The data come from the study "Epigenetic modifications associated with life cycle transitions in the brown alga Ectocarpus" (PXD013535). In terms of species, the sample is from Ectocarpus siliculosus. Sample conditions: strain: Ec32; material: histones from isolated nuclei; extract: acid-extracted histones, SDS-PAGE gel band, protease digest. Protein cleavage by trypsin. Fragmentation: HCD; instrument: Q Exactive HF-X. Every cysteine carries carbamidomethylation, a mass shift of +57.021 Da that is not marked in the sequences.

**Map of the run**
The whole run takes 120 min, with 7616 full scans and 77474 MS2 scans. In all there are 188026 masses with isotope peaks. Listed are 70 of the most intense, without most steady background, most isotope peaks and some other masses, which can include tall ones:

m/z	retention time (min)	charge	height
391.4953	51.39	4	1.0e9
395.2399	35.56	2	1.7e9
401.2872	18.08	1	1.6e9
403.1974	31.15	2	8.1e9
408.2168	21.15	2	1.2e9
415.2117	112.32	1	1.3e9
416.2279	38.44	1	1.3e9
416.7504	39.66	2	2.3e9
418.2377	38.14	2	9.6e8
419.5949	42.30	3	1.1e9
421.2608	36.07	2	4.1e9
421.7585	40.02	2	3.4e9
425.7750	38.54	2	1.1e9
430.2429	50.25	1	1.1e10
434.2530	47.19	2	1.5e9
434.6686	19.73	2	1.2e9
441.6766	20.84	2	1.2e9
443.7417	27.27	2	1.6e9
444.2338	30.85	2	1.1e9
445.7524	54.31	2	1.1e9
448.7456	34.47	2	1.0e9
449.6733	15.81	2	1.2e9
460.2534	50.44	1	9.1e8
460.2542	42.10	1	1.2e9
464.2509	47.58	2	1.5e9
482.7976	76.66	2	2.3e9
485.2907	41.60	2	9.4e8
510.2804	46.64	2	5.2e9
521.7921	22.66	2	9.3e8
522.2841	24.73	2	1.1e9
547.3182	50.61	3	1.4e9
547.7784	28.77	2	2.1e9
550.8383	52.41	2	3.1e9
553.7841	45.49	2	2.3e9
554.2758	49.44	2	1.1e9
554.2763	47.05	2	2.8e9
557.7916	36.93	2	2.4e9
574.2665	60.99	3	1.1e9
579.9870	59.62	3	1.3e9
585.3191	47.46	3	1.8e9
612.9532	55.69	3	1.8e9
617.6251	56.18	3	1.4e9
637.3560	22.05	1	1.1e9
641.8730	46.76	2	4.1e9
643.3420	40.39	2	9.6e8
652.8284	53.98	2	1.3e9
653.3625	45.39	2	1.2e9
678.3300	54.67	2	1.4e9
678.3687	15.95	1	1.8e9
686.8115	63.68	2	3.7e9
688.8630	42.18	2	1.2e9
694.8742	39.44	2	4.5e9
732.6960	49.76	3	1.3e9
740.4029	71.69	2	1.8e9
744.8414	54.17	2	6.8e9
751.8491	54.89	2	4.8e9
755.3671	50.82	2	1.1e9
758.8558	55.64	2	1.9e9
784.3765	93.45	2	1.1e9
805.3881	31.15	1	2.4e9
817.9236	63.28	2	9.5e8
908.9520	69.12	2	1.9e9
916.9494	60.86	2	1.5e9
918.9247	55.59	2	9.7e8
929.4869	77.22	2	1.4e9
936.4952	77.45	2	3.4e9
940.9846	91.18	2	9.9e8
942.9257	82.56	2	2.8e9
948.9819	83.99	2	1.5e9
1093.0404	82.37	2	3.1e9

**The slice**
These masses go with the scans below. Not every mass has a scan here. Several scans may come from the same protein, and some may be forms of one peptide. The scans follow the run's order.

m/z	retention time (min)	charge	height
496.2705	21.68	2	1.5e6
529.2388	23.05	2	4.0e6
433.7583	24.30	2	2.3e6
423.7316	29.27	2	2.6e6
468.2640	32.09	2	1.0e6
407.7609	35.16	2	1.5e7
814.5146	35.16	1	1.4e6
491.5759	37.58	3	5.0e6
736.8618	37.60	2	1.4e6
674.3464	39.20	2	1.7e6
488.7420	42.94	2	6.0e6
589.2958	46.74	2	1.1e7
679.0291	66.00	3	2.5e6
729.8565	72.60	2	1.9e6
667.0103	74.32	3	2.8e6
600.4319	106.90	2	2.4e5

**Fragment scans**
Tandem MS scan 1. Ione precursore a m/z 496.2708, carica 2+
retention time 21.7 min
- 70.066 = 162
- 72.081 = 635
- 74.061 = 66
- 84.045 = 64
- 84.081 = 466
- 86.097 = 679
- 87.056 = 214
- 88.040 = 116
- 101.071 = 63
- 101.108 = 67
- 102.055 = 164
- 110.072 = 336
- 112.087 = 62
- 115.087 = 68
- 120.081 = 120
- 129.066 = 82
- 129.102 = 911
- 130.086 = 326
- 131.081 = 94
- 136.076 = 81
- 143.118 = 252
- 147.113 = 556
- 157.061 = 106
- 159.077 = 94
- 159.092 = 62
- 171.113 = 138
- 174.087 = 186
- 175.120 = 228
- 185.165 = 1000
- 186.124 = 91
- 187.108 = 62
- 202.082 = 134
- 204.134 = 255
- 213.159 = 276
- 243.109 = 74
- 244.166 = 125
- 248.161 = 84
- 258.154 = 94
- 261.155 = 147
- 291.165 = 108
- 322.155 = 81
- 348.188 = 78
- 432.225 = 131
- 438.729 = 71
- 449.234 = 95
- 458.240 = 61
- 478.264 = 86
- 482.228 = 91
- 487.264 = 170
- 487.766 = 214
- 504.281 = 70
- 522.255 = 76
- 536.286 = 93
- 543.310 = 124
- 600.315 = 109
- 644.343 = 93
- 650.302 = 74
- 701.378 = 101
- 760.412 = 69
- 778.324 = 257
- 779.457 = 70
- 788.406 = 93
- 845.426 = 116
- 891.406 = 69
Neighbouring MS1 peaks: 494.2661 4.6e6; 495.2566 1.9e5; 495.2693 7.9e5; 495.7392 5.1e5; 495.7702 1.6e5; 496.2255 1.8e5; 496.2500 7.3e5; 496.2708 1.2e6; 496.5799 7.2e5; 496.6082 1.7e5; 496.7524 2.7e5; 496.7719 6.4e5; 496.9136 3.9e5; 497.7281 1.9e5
Match: RCLITGSGK, probability 0.75; other, probability 0.25
Source protein: glutamate dehydrogenase (NADP(+)) (GDH1, D8LK56), if the peptide is right
Fragment matches:
| m/z | ion |
|---|---|
| 74.061 | immonium T |
| 84.081 | immonium K-NH3 |
| 86.097 | immonium L/I |
| 101.108 | immonium K |
| 112.087 | immonium R-NH3 |
| 129.102 | y1-H2O |
| 130.086 | y1-NH3 |
| 147.113 | y1 |
| 186.124 | y2-H2O |
| 187.108 | y2-NH3 |
| 202.082 | int. GSG |
| 204.134 | y2 |
| 291.165 | y3 |
| 348.188 | y4 |
| 449.234 | y5 |
| 487.264 | prec-H2O^2 |
| 487.766 | prec-NH3^2 |
| 543.310 | b4 |
| 644.343 | b5 |
| 701.378 | b6 |
| 760.412 | a7 |
| 788.406 | b7 |
| 845.426 | b8 |

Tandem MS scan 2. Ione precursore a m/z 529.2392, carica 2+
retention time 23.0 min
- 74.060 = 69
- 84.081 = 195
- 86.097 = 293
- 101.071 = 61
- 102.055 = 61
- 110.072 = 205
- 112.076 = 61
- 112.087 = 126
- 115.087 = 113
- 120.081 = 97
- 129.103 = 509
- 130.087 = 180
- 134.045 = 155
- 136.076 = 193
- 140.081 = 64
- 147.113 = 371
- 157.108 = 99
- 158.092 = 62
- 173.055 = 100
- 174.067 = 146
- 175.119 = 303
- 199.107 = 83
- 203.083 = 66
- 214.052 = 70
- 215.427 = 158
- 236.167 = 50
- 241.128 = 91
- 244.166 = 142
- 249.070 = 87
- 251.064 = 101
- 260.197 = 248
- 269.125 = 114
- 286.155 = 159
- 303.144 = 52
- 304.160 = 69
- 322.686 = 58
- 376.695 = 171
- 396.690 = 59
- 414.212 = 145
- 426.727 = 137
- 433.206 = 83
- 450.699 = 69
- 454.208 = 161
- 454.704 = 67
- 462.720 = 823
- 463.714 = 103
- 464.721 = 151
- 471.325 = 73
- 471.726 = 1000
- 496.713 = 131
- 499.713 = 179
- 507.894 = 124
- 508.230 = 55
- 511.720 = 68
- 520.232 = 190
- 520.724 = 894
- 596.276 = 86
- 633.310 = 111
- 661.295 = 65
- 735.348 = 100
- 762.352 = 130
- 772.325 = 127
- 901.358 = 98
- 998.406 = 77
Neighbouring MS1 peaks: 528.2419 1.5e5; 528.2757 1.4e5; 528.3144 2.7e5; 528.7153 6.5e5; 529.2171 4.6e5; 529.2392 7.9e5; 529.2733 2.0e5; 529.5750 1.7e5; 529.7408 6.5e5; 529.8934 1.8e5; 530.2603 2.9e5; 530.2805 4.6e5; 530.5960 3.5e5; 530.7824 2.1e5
Match: REFYRGDD, probability 0.99
Source protein: RHD3b, RHD3/Sey1 family GTPase involved in the ER-to-Golgi traffic (RHD3b, D7FSH8)
Fragment matches:
| m/z | ion |
|---|---|
| 102.055 | immonium E |
| 112.087 | immonium R-NH3 |
| 120.081 | immonium F |
| 134.045 | y1 |
| 136.076 | immonium Y |
| 249.070 | y2 |
| 269.125 | b2-NH3 |
| 286.155 | b2 |
| 376.695 | b5^2 |
| 396.690 | b6-NH3^2 |
| 454.208 | b7-NH3^2 |
| 462.720 | b7^2 |
| 520.232 | prec-H2O^2 |
| 520.724 | prec-NH3^2 |
| 596.276 | b4 |
| 735.348 | b5-NH3 |
| 772.325 | y6 |
| 901.358 | y7 |

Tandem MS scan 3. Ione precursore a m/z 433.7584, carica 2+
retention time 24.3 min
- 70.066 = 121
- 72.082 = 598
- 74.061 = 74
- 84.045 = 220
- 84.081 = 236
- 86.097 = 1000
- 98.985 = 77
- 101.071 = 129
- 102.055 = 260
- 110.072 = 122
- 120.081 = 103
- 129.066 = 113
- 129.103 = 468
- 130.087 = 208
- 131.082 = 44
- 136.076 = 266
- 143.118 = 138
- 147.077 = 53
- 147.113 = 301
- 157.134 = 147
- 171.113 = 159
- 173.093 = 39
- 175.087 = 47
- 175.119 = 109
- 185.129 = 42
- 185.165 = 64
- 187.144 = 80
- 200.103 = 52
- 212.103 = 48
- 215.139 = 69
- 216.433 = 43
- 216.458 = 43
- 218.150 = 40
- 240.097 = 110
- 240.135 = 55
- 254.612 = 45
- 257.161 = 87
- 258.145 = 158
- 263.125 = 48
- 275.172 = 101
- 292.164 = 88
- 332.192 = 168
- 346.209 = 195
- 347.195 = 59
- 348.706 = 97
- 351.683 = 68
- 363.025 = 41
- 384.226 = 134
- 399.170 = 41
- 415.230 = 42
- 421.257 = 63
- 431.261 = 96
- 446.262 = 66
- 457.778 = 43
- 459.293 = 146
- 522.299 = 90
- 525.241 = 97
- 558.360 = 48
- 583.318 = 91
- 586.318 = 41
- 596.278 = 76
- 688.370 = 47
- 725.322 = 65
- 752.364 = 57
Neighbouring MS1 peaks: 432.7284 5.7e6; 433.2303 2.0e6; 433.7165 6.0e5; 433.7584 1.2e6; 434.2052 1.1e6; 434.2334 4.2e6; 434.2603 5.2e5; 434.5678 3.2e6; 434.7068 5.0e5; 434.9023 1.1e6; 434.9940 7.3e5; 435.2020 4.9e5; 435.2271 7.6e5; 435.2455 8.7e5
Match: VALHVAEK, probability 0.95
Source protein: glutamate dehydrogenase (NADP(+)) (GDH2, D7G3Q6)
Fragment matches:
| m/z | ion |
|---|---|
| 72.082 | immonium V |
| 84.045 | immonium E-H2O |
| 84.081 | immonium K-NH3 |
| 86.097 | immonium L/I |
| 102.055 | immonium E |
| 110.072 | immonium H |
| 129.103 | y1-H2O |
| 130.087 | y1-NH3 |
| 143.118 | a2 |
| 147.113 | y1 |
| 157.134 | int. AL-CO |
| 171.113 | b2 |
| 185.129 | int. AL |
| 258.145 | y2-H2O |
| 292.164 | y5^2 |
| 347.195 | y3 |
| 348.706 | y6^2 |
| 384.226 | y7^2 |
| 421.257 | b4 |
| 446.262 | y4 |
| 583.318 | y5 |

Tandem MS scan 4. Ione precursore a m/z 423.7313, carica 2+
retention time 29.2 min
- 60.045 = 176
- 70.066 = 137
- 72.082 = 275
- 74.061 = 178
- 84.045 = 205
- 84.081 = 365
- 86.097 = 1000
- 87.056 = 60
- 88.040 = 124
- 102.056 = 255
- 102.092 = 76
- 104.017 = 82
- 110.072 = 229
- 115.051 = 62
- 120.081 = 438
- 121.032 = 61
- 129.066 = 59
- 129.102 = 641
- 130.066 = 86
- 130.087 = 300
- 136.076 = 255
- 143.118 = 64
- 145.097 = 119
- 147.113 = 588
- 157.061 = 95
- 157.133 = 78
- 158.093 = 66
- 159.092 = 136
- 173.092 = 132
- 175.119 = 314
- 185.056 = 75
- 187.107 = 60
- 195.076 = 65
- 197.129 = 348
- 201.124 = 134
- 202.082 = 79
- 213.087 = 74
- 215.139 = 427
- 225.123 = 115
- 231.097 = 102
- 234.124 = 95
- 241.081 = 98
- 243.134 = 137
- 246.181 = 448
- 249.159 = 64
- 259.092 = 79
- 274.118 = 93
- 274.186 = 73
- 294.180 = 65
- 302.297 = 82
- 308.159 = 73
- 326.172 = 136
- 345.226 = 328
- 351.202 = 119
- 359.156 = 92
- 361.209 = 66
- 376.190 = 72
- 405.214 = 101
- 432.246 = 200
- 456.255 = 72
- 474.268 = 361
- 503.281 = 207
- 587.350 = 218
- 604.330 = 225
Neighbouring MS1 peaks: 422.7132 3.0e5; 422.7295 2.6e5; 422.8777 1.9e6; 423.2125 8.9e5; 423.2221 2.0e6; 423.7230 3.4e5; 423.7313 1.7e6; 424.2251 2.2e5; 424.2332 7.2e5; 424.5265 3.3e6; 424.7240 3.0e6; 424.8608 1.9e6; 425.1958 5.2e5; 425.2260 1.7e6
Match: ELTAADVK, probability 0.98
Source protein: glutamate dehydrogenase (NADP(+)) (GDH2, D7G3Q6)
Fragment matches:
| m/z | ion |
|---|---|
| 72.082 | immonium V |
| 74.061 | immonium T |
| 84.045 | immonium E-H2O |
| 84.081 | immonium K-NH3 |
| 86.097 | immonium L/I |
| 88.040 | immonium D |
| 102.056 | a1 |
| 129.102 | y1-H2O |
| 130.087 | y1-NH3 |
| 147.113 | y1 |
| 215.139 | a2 |
| 225.123 | b2-H2O |
| 243.134 | b2 |
| 246.181 | y2 |
| 326.172 | b3-H2O |
| 359.156 | int. TAAD |
| 361.209 | y3 |
| 432.246 | y4 |
| 503.281 | y5 |
| 604.330 | y6 |

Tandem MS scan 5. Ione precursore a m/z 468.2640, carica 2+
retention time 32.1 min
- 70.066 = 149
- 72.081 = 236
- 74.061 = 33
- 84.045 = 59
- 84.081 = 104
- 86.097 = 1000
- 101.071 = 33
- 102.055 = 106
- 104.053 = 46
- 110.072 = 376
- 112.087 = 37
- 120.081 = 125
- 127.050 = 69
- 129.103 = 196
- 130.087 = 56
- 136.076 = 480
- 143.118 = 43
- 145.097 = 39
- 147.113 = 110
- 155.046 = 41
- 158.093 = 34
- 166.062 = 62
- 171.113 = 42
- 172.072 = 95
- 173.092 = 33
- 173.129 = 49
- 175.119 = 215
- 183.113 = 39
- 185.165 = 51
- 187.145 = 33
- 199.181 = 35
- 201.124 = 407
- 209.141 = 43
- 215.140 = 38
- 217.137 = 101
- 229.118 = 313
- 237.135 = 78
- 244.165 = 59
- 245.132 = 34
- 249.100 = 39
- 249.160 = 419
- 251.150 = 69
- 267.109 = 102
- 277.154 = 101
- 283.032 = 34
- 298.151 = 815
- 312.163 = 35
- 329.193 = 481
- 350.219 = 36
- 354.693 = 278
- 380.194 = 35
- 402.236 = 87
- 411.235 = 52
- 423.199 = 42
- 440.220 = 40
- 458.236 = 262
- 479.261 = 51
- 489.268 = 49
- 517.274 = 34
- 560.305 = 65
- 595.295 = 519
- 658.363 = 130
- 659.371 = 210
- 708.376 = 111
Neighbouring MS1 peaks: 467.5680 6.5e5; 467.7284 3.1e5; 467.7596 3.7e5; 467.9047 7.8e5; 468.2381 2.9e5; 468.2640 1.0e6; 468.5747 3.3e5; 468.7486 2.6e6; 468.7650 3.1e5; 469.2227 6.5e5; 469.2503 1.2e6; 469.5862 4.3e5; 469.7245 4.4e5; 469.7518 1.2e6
Match: YIVASPSAK, probability 0.99
Source protein: glutamate dehydrogenase (NADP(+)) (GDH2, D7G3Q6)
Fragment matches:
| m/z | ion |
|---|---|
| 70.066 | immonium P |
| 72.081 | immonium V |
| 84.081 | immonium K-NH3 |
| 86.097 | immonium L/I |
| 129.103 | y1-H2O |
| 130.087 | y1-NH3 |
| 136.076 | immonium Y |
| 147.113 | y1 |
| 201.124 | y2-NH3 |
| 249.160 | a2 |
| 277.154 | b2 |
| 402.236 | y4 |
| 489.268 | y5 |
| 560.305 | y6 |
| 659.371 | y7 |
Probably mixed in: DLIHEPGR (2+), giving y1 175.119, b2 229.118, y3 329.193, y4 458.236, b4 479.261, y5 595.295, y6 708.376

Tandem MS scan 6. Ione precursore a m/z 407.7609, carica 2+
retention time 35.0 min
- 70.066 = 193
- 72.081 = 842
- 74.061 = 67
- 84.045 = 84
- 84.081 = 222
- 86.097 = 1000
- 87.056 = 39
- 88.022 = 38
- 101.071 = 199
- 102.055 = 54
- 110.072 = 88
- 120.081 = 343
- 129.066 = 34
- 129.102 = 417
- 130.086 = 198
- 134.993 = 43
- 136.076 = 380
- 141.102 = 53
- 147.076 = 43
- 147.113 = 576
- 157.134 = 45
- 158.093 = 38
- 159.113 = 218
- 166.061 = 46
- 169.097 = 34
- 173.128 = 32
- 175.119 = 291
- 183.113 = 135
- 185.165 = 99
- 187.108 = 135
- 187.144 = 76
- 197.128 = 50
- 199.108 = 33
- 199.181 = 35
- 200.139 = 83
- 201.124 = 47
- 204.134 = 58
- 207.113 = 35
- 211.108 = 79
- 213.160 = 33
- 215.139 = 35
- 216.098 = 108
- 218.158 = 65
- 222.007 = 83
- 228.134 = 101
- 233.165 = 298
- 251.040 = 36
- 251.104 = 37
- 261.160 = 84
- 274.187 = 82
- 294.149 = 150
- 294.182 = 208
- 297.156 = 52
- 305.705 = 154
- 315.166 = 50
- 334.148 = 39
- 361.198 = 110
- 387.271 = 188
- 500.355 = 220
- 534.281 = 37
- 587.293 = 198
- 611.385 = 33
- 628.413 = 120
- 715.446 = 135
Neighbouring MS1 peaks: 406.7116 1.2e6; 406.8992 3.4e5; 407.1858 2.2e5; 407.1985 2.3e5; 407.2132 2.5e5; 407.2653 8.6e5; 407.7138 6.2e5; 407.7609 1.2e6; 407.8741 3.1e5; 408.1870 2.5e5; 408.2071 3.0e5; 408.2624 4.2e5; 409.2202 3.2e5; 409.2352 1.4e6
Match: VSQILVR, probability 0.99
Source protein: RHD3b, RHD3/Sey1 family GTPase involved in the ER-to-Golgi traffic (RHD3b, D7FSH8)
Fragment matches:
| m/z | ion |
|---|---|
| 72.081 | immonium V |
| 84.045 | immonium Q-NH3 |
| 86.097 | immonium L/I |
| 101.071 | immonium Q |
| 158.093 | y1-NH3 |
| 159.113 | a2 |
| 169.097 | b2-H2O |
| 175.119 | y1 |
| 187.108 | b2 |
| 274.187 | y2 |
| 297.156 | b3-H2O |
| 315.166 | b3 |
| 387.271 | y3 |
| 500.355 | y4 |
| 611.385 | y5-NH3 |
| 628.413 | y5 |
| 715.446 | y6 |

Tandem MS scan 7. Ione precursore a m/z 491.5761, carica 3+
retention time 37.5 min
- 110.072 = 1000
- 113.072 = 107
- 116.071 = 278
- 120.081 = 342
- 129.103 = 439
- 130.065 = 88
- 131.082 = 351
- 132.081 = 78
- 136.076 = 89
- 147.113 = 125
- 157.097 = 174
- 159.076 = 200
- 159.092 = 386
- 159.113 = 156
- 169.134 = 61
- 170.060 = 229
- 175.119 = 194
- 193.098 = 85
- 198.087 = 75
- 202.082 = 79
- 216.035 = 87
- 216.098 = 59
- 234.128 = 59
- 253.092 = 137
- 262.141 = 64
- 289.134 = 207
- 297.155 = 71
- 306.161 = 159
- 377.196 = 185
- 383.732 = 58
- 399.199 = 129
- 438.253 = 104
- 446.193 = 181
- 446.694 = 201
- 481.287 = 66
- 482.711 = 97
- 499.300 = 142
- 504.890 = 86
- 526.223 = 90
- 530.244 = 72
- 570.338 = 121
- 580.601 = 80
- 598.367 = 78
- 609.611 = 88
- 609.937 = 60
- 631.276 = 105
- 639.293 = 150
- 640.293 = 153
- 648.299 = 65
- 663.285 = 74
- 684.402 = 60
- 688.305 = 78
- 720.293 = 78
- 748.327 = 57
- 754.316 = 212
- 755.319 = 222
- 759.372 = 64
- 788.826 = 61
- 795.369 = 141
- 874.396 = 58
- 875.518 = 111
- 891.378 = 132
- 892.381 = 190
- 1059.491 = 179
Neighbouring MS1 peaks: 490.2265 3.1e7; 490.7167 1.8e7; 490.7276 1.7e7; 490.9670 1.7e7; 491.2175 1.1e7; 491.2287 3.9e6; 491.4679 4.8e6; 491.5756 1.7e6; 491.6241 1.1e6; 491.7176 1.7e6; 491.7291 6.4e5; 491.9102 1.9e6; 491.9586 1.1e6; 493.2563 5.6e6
Match: VGASVGGADFNVHDK, probability 0.99
Source protein: glutamate dehydrogenase (NADP(+)) (GDH2, D7G3Q6)
Fragment matches:
| m/z | ion |
|---|---|
| 110.072 | immonium H |
| 120.081 | immonium F |
| 129.103 | a2 |
| 147.113 | y1 |
| 157.097 | b2 |
| 262.141 | y2 |
| 297.155 | b4-H2O |
| 399.199 | y3 |
| 530.244 | y10^2 |
| 759.372 | y6 |
| 874.396 | y7 |
| 1059.491 | y10 |
Probably mixed in: ASGGLHNDM[Oxidation]AVHDFDMAR (4+), giving b2 159.076, y1 175.119, b3 216.098, y3 377.196, y5 639.293, y6 754.316, y7 891.378

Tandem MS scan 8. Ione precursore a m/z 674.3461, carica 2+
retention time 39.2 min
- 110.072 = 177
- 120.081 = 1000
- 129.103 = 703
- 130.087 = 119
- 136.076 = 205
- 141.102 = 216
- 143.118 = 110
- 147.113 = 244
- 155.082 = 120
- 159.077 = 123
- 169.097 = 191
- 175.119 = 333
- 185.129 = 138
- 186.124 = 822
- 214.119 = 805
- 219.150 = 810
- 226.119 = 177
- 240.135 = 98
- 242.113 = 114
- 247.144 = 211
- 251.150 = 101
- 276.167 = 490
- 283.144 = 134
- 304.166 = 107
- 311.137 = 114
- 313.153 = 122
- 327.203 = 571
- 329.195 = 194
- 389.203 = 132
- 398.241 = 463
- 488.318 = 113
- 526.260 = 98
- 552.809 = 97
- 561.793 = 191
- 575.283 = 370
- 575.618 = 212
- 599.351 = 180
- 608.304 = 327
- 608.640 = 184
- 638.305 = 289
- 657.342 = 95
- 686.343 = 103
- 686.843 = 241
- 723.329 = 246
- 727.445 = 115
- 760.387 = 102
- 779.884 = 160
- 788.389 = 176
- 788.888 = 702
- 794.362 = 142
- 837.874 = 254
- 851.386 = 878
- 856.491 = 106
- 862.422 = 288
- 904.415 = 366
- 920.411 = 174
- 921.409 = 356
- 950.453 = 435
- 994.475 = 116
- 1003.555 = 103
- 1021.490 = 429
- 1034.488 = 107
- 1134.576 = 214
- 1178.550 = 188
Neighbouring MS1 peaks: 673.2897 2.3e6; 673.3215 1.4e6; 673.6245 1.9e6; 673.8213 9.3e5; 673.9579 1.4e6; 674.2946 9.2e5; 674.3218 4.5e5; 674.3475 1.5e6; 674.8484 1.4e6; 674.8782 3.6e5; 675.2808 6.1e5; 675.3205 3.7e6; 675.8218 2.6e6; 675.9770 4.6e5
Match: NVLAVGASTSGDTR, probability 0.99
Source protein: subtilisin (Esi_0044_0130, D8LNG5)
Fragment matches:
| m/z | ion |
|---|---|
| 175.119 | y1 |
| 186.124 | a2 |
| 214.119 | b2 |
| 276.167 | y2 |
| 327.203 | b3 |
| 398.241 | b4 |
| 723.329 | y7 |
| 794.362 | y8 |
| 851.386 | y9 |
| 950.453 | y10 |
| 1021.490 | y11 |
| 1134.576 | y12 |

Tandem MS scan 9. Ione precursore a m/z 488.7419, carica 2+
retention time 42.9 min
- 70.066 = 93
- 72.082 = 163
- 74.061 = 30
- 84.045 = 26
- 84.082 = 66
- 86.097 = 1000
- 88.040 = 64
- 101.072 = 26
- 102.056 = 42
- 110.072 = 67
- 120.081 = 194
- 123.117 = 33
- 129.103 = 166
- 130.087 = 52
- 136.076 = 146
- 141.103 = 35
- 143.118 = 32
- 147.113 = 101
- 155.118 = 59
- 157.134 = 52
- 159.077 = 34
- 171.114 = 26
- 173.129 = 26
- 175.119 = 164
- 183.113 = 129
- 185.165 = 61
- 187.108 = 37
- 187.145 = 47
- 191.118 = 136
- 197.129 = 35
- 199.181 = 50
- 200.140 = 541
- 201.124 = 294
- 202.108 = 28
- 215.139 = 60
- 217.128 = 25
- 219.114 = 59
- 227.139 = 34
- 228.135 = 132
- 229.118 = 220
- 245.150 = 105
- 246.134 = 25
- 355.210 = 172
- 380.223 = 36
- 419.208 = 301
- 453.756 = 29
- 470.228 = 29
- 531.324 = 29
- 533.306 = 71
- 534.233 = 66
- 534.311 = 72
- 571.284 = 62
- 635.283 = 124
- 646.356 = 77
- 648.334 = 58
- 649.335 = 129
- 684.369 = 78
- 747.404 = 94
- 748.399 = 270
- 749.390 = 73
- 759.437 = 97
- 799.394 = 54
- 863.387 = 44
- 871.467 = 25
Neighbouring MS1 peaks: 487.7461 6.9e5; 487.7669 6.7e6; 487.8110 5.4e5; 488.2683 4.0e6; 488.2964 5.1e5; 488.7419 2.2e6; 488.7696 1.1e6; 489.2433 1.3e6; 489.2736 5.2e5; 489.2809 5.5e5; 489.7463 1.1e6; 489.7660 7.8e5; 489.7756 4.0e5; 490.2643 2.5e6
Match: LDLTDPM[Oxidation]R, probability 0.99
Source protein: RHD3b, RHD3/Sey1 family GTPase involved in the ER-to-Golgi traffic (RHD3b, D7FSH8)
Fragment matches:
| m/z | ion |
|---|---|
| 70.066 | immonium P |
| 74.061 | immonium T |
| 86.097 | immonium L/I |
| 88.040 | immonium D |
| 175.119 | y1 |
| 201.124 | a2 |
| 229.118 | b2 |
| 355.210 | y3-CH4SO |
| 419.208 | y3 |
| 534.233 | y4 |
| 571.284 | y5-CH4SO |
| 635.283 | y5 |
| 684.369 | y6-CH4SO |
| 799.394 | y7-CH4SO |
| 863.387 | y7 |

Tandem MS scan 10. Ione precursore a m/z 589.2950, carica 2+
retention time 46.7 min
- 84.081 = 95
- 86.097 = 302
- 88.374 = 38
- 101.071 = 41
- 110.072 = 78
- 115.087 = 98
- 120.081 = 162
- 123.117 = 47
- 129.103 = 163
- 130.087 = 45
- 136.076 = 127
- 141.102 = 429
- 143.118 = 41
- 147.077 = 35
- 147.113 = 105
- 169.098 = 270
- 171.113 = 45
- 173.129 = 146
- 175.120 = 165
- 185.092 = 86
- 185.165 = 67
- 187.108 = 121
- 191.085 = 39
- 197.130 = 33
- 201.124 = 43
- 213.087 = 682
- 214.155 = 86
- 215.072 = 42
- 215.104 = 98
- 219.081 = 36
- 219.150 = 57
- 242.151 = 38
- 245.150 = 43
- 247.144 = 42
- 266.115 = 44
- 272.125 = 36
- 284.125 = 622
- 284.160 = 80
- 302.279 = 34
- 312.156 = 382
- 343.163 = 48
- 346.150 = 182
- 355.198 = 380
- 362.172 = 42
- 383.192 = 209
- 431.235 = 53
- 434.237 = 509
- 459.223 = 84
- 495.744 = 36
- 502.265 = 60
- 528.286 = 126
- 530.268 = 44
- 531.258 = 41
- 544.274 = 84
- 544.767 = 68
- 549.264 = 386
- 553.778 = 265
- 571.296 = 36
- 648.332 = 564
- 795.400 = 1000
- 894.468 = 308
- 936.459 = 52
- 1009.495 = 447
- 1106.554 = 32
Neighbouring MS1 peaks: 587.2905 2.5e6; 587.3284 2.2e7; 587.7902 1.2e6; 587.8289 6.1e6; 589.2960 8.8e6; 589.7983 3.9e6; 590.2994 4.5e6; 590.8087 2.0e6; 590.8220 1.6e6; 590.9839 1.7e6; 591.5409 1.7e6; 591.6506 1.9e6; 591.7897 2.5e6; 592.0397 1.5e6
Match: APDVFVDGTTR, probability 0.99
Source protein: RHD3b, RHD3/Sey1 family GTPase involved in the ER-to-Golgi traffic (RHD3b, D7FSH8)
Fragment matches:
| m/z | ion |
|---|---|
| 120.081 | immonium F |
| 141.102 | a2 |
| 169.098 | b2 |
| 175.120 | y1 |
| 185.092 | int. PD-CO |
| 187.108 | int. DV-CO |
| 213.087 | int. PD |
| 215.104 | int. DV |
| 219.150 | int. VF-CO |
| 247.144 | int. VF |
| 266.115 | b3-H2O |
| 272.125 | int. VDG |
| 284.125 | b3 |
| 312.156 | int. PDV |
| 355.198 | a4 |
| 362.172 | int. DVF |
| 383.192 | b4 |
| 434.237 | y4 |
| 459.223 | int. PDVF |
| 502.265 | a5 |
| 530.268 | b5 |
| 531.258 | y5-H2O |
| 544.767 | y10-H2O^2 |
| 549.264 | y5 |
| 553.778 | y10^2 |
| 648.332 | y6 |
| 795.400 | y7 |
| 894.468 | y8 |
| 1009.495 | y9 |
| 1106.554 | y10 |

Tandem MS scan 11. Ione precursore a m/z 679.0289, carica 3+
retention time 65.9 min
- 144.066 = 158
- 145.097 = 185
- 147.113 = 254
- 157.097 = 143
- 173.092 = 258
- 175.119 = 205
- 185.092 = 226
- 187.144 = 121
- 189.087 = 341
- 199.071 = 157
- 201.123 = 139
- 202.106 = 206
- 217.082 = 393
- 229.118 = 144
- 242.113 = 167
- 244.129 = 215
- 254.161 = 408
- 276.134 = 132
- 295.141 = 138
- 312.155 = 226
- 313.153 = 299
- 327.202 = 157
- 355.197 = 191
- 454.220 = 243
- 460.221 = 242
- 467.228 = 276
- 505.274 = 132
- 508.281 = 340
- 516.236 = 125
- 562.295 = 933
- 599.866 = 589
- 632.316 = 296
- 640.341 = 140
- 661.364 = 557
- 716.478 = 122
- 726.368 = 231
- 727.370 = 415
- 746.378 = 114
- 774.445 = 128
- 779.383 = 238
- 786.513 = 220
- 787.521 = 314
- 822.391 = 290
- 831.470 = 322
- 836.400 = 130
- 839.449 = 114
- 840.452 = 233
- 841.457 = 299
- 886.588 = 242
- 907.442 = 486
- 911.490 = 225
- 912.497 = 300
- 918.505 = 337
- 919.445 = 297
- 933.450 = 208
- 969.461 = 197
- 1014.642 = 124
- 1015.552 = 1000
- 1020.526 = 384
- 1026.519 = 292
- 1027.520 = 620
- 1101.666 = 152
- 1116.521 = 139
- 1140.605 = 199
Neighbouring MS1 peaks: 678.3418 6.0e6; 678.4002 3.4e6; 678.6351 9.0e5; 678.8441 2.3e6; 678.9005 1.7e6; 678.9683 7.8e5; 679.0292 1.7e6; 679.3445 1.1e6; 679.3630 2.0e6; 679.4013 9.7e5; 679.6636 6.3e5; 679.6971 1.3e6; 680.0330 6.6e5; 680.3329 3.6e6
Match: no reliable match

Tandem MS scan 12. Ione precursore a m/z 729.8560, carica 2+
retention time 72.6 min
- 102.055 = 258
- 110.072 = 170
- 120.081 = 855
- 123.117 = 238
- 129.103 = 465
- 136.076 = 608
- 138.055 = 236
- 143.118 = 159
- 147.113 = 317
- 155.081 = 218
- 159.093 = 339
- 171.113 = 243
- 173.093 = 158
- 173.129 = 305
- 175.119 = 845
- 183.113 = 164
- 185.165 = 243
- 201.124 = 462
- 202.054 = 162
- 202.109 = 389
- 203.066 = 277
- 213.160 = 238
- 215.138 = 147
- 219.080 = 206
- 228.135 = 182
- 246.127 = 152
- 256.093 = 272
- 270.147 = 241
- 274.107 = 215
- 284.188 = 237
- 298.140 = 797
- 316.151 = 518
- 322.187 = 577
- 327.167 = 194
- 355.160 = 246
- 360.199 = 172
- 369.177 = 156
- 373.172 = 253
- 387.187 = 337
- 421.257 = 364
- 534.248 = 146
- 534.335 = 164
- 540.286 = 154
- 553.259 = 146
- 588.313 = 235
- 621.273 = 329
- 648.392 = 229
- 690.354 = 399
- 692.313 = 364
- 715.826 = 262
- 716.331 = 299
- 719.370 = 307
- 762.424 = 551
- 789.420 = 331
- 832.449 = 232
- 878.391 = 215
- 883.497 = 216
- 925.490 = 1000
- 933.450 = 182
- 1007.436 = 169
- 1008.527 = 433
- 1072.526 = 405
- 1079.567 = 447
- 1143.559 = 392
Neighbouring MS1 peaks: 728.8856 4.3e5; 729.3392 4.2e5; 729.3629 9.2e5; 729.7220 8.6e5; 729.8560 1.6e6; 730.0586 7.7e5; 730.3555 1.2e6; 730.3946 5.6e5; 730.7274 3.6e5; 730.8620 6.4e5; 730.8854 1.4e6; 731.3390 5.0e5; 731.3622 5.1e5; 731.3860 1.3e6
Match: DSLAM[Oxidation]YNNLVFR, probability 0.99
Source protein: Mitochondrial import inner membrane translocase subunit (Tim9, D7G6I8)
Fragment matches:
| m/z | ion |
|---|---|
| 120.081 | immonium F |
| 136.076 | immonium Y |
| 175.119 | y1 |
| 203.066 | b2 |
| 298.140 | b3-H2O |
| 316.151 | b3 |
| 322.187 | y2 |
| 369.177 | b4-H2O |
| 387.187 | b4 |
| 421.257 | y3 |
| 534.335 | y4 |
| 762.424 | y6 |
| 925.490 | y7 |
| 1008.527 | y8-CH4SO |
| 1072.526 | y8 |
| 1079.567 | y9-CH4SO |
| 1143.559 | y9 |
Probably mixed in: GDTVIVVAPGPTAEWASCAQR (3+), giving b4 373.172, y4 534.248, y5 621.273, y6 692.313, y7 878.391, y8 1007.436

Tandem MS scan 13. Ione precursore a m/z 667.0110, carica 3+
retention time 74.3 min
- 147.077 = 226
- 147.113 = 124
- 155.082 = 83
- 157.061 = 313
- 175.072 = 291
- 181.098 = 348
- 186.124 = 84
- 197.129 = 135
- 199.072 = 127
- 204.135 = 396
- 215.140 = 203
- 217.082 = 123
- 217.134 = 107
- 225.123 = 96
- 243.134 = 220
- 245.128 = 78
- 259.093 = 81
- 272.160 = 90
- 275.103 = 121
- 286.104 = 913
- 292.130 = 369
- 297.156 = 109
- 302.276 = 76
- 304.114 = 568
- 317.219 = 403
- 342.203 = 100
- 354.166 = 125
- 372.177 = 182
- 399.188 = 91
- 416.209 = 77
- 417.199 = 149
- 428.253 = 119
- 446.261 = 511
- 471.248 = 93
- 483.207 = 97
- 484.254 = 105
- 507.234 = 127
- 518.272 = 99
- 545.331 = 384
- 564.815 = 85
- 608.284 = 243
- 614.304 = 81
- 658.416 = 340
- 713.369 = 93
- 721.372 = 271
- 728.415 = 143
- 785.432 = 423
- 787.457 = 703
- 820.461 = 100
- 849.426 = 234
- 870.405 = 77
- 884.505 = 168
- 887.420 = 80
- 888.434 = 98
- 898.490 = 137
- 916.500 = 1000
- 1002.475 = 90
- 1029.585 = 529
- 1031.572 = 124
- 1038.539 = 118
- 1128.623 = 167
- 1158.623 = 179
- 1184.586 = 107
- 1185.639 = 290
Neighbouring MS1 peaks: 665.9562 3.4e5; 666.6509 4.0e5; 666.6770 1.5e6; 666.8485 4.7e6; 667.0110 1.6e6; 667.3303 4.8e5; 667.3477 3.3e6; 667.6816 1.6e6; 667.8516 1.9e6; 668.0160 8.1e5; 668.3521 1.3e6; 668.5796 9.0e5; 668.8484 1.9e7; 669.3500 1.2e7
Match: YQYSSALGPFVGPLHFSK via the M+1 peak, probability 0.99
Source protein: glutamate dehydrogenase (NADP(+)) (GDH2, D7G3Q6)
Fragment matches:
| m/z | ion |
|---|---|
| 147.113 | y1 |
| 275.103 | b2-NH3 |
| 292.130 | b2 |
| 518.272 | y4 |
| 564.815 | y10^2 |
| 728.415 | y6 |
| 785.432 | y7 |
| 870.405 | b8 |
| 884.505 | y8 |
| 1031.572 | y9 |
| 1128.623 | y10 |
| 1185.639 | y11 |

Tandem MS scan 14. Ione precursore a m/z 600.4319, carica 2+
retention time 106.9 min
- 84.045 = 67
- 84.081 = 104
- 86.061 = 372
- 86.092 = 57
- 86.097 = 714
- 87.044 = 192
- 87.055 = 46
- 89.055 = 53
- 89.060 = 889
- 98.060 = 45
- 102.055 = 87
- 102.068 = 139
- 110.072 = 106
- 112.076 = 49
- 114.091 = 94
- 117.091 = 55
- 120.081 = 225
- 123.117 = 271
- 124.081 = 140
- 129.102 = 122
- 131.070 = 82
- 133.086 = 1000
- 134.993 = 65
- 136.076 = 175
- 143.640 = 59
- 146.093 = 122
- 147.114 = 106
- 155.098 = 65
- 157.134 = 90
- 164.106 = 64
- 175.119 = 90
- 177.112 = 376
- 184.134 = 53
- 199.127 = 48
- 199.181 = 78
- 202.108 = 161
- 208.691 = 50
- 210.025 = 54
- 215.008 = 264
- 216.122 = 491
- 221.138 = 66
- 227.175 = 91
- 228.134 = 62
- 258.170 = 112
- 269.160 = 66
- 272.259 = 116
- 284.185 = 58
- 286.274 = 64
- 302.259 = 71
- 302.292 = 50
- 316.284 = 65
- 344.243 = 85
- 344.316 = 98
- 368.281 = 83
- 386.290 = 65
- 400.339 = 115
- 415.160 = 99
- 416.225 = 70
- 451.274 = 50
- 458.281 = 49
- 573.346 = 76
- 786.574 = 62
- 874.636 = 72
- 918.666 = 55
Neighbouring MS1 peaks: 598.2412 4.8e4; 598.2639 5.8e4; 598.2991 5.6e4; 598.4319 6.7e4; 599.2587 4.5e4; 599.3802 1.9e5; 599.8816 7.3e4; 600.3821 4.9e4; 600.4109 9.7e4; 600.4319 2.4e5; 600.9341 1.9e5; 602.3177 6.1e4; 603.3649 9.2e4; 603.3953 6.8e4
Match: no reliable match

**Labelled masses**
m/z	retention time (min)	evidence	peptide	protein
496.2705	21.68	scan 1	RCLITGSGK (uncertain)	GDH1, if the peptide is right
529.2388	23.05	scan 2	REFYRGDD	RHD3b
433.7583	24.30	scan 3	VALHVAEK	GDH2
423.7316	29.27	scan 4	ELTAADVK	GDH2
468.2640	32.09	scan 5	YIVASPSAK	GDH2
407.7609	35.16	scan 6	VSQILVR	RHD3b
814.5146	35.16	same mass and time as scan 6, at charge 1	VSQILVR	RHD3b
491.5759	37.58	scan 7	VGASVGGADFNVHDK	GDH2
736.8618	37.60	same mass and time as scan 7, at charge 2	VGASVGGADFNVHDK	GDH2
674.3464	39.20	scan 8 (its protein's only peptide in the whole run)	NVLAVGASTSGDTR	subtilisin (D8LNG5) (rests on one peptide)
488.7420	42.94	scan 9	LDLTDPM[Oxidation]R	RHD3b
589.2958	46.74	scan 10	APDVFVDGTTR	RHD3b
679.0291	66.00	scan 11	no label	-
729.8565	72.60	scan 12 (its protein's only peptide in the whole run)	DSLAM[Oxidation]YNNLVFR	Tim9 (rests on one peptide)
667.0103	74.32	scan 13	YQYSSALGPFVGPLHFSK via the M+1 peak	GDH2
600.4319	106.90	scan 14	no label	-

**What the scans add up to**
- Scans 2, 6, 9 and 10: 4 peptides of RHD3b, RHD3/Sey1 family GTPase involved in the ER-to-Golgi traffic (RHD3b, D7FSH8). These scans cover residues 473-480, 525-531, 540-550 and 558-565 of its 565 residues.
- Scans 3, 4, 5, 7 and 13: 5 peptides of glutamate dehydrogenase (NADP(+)) (GDH2, D7G3Q6). These scans cover residues 172-197, 214-228, 331-338 and 384-392 of its 534 residues.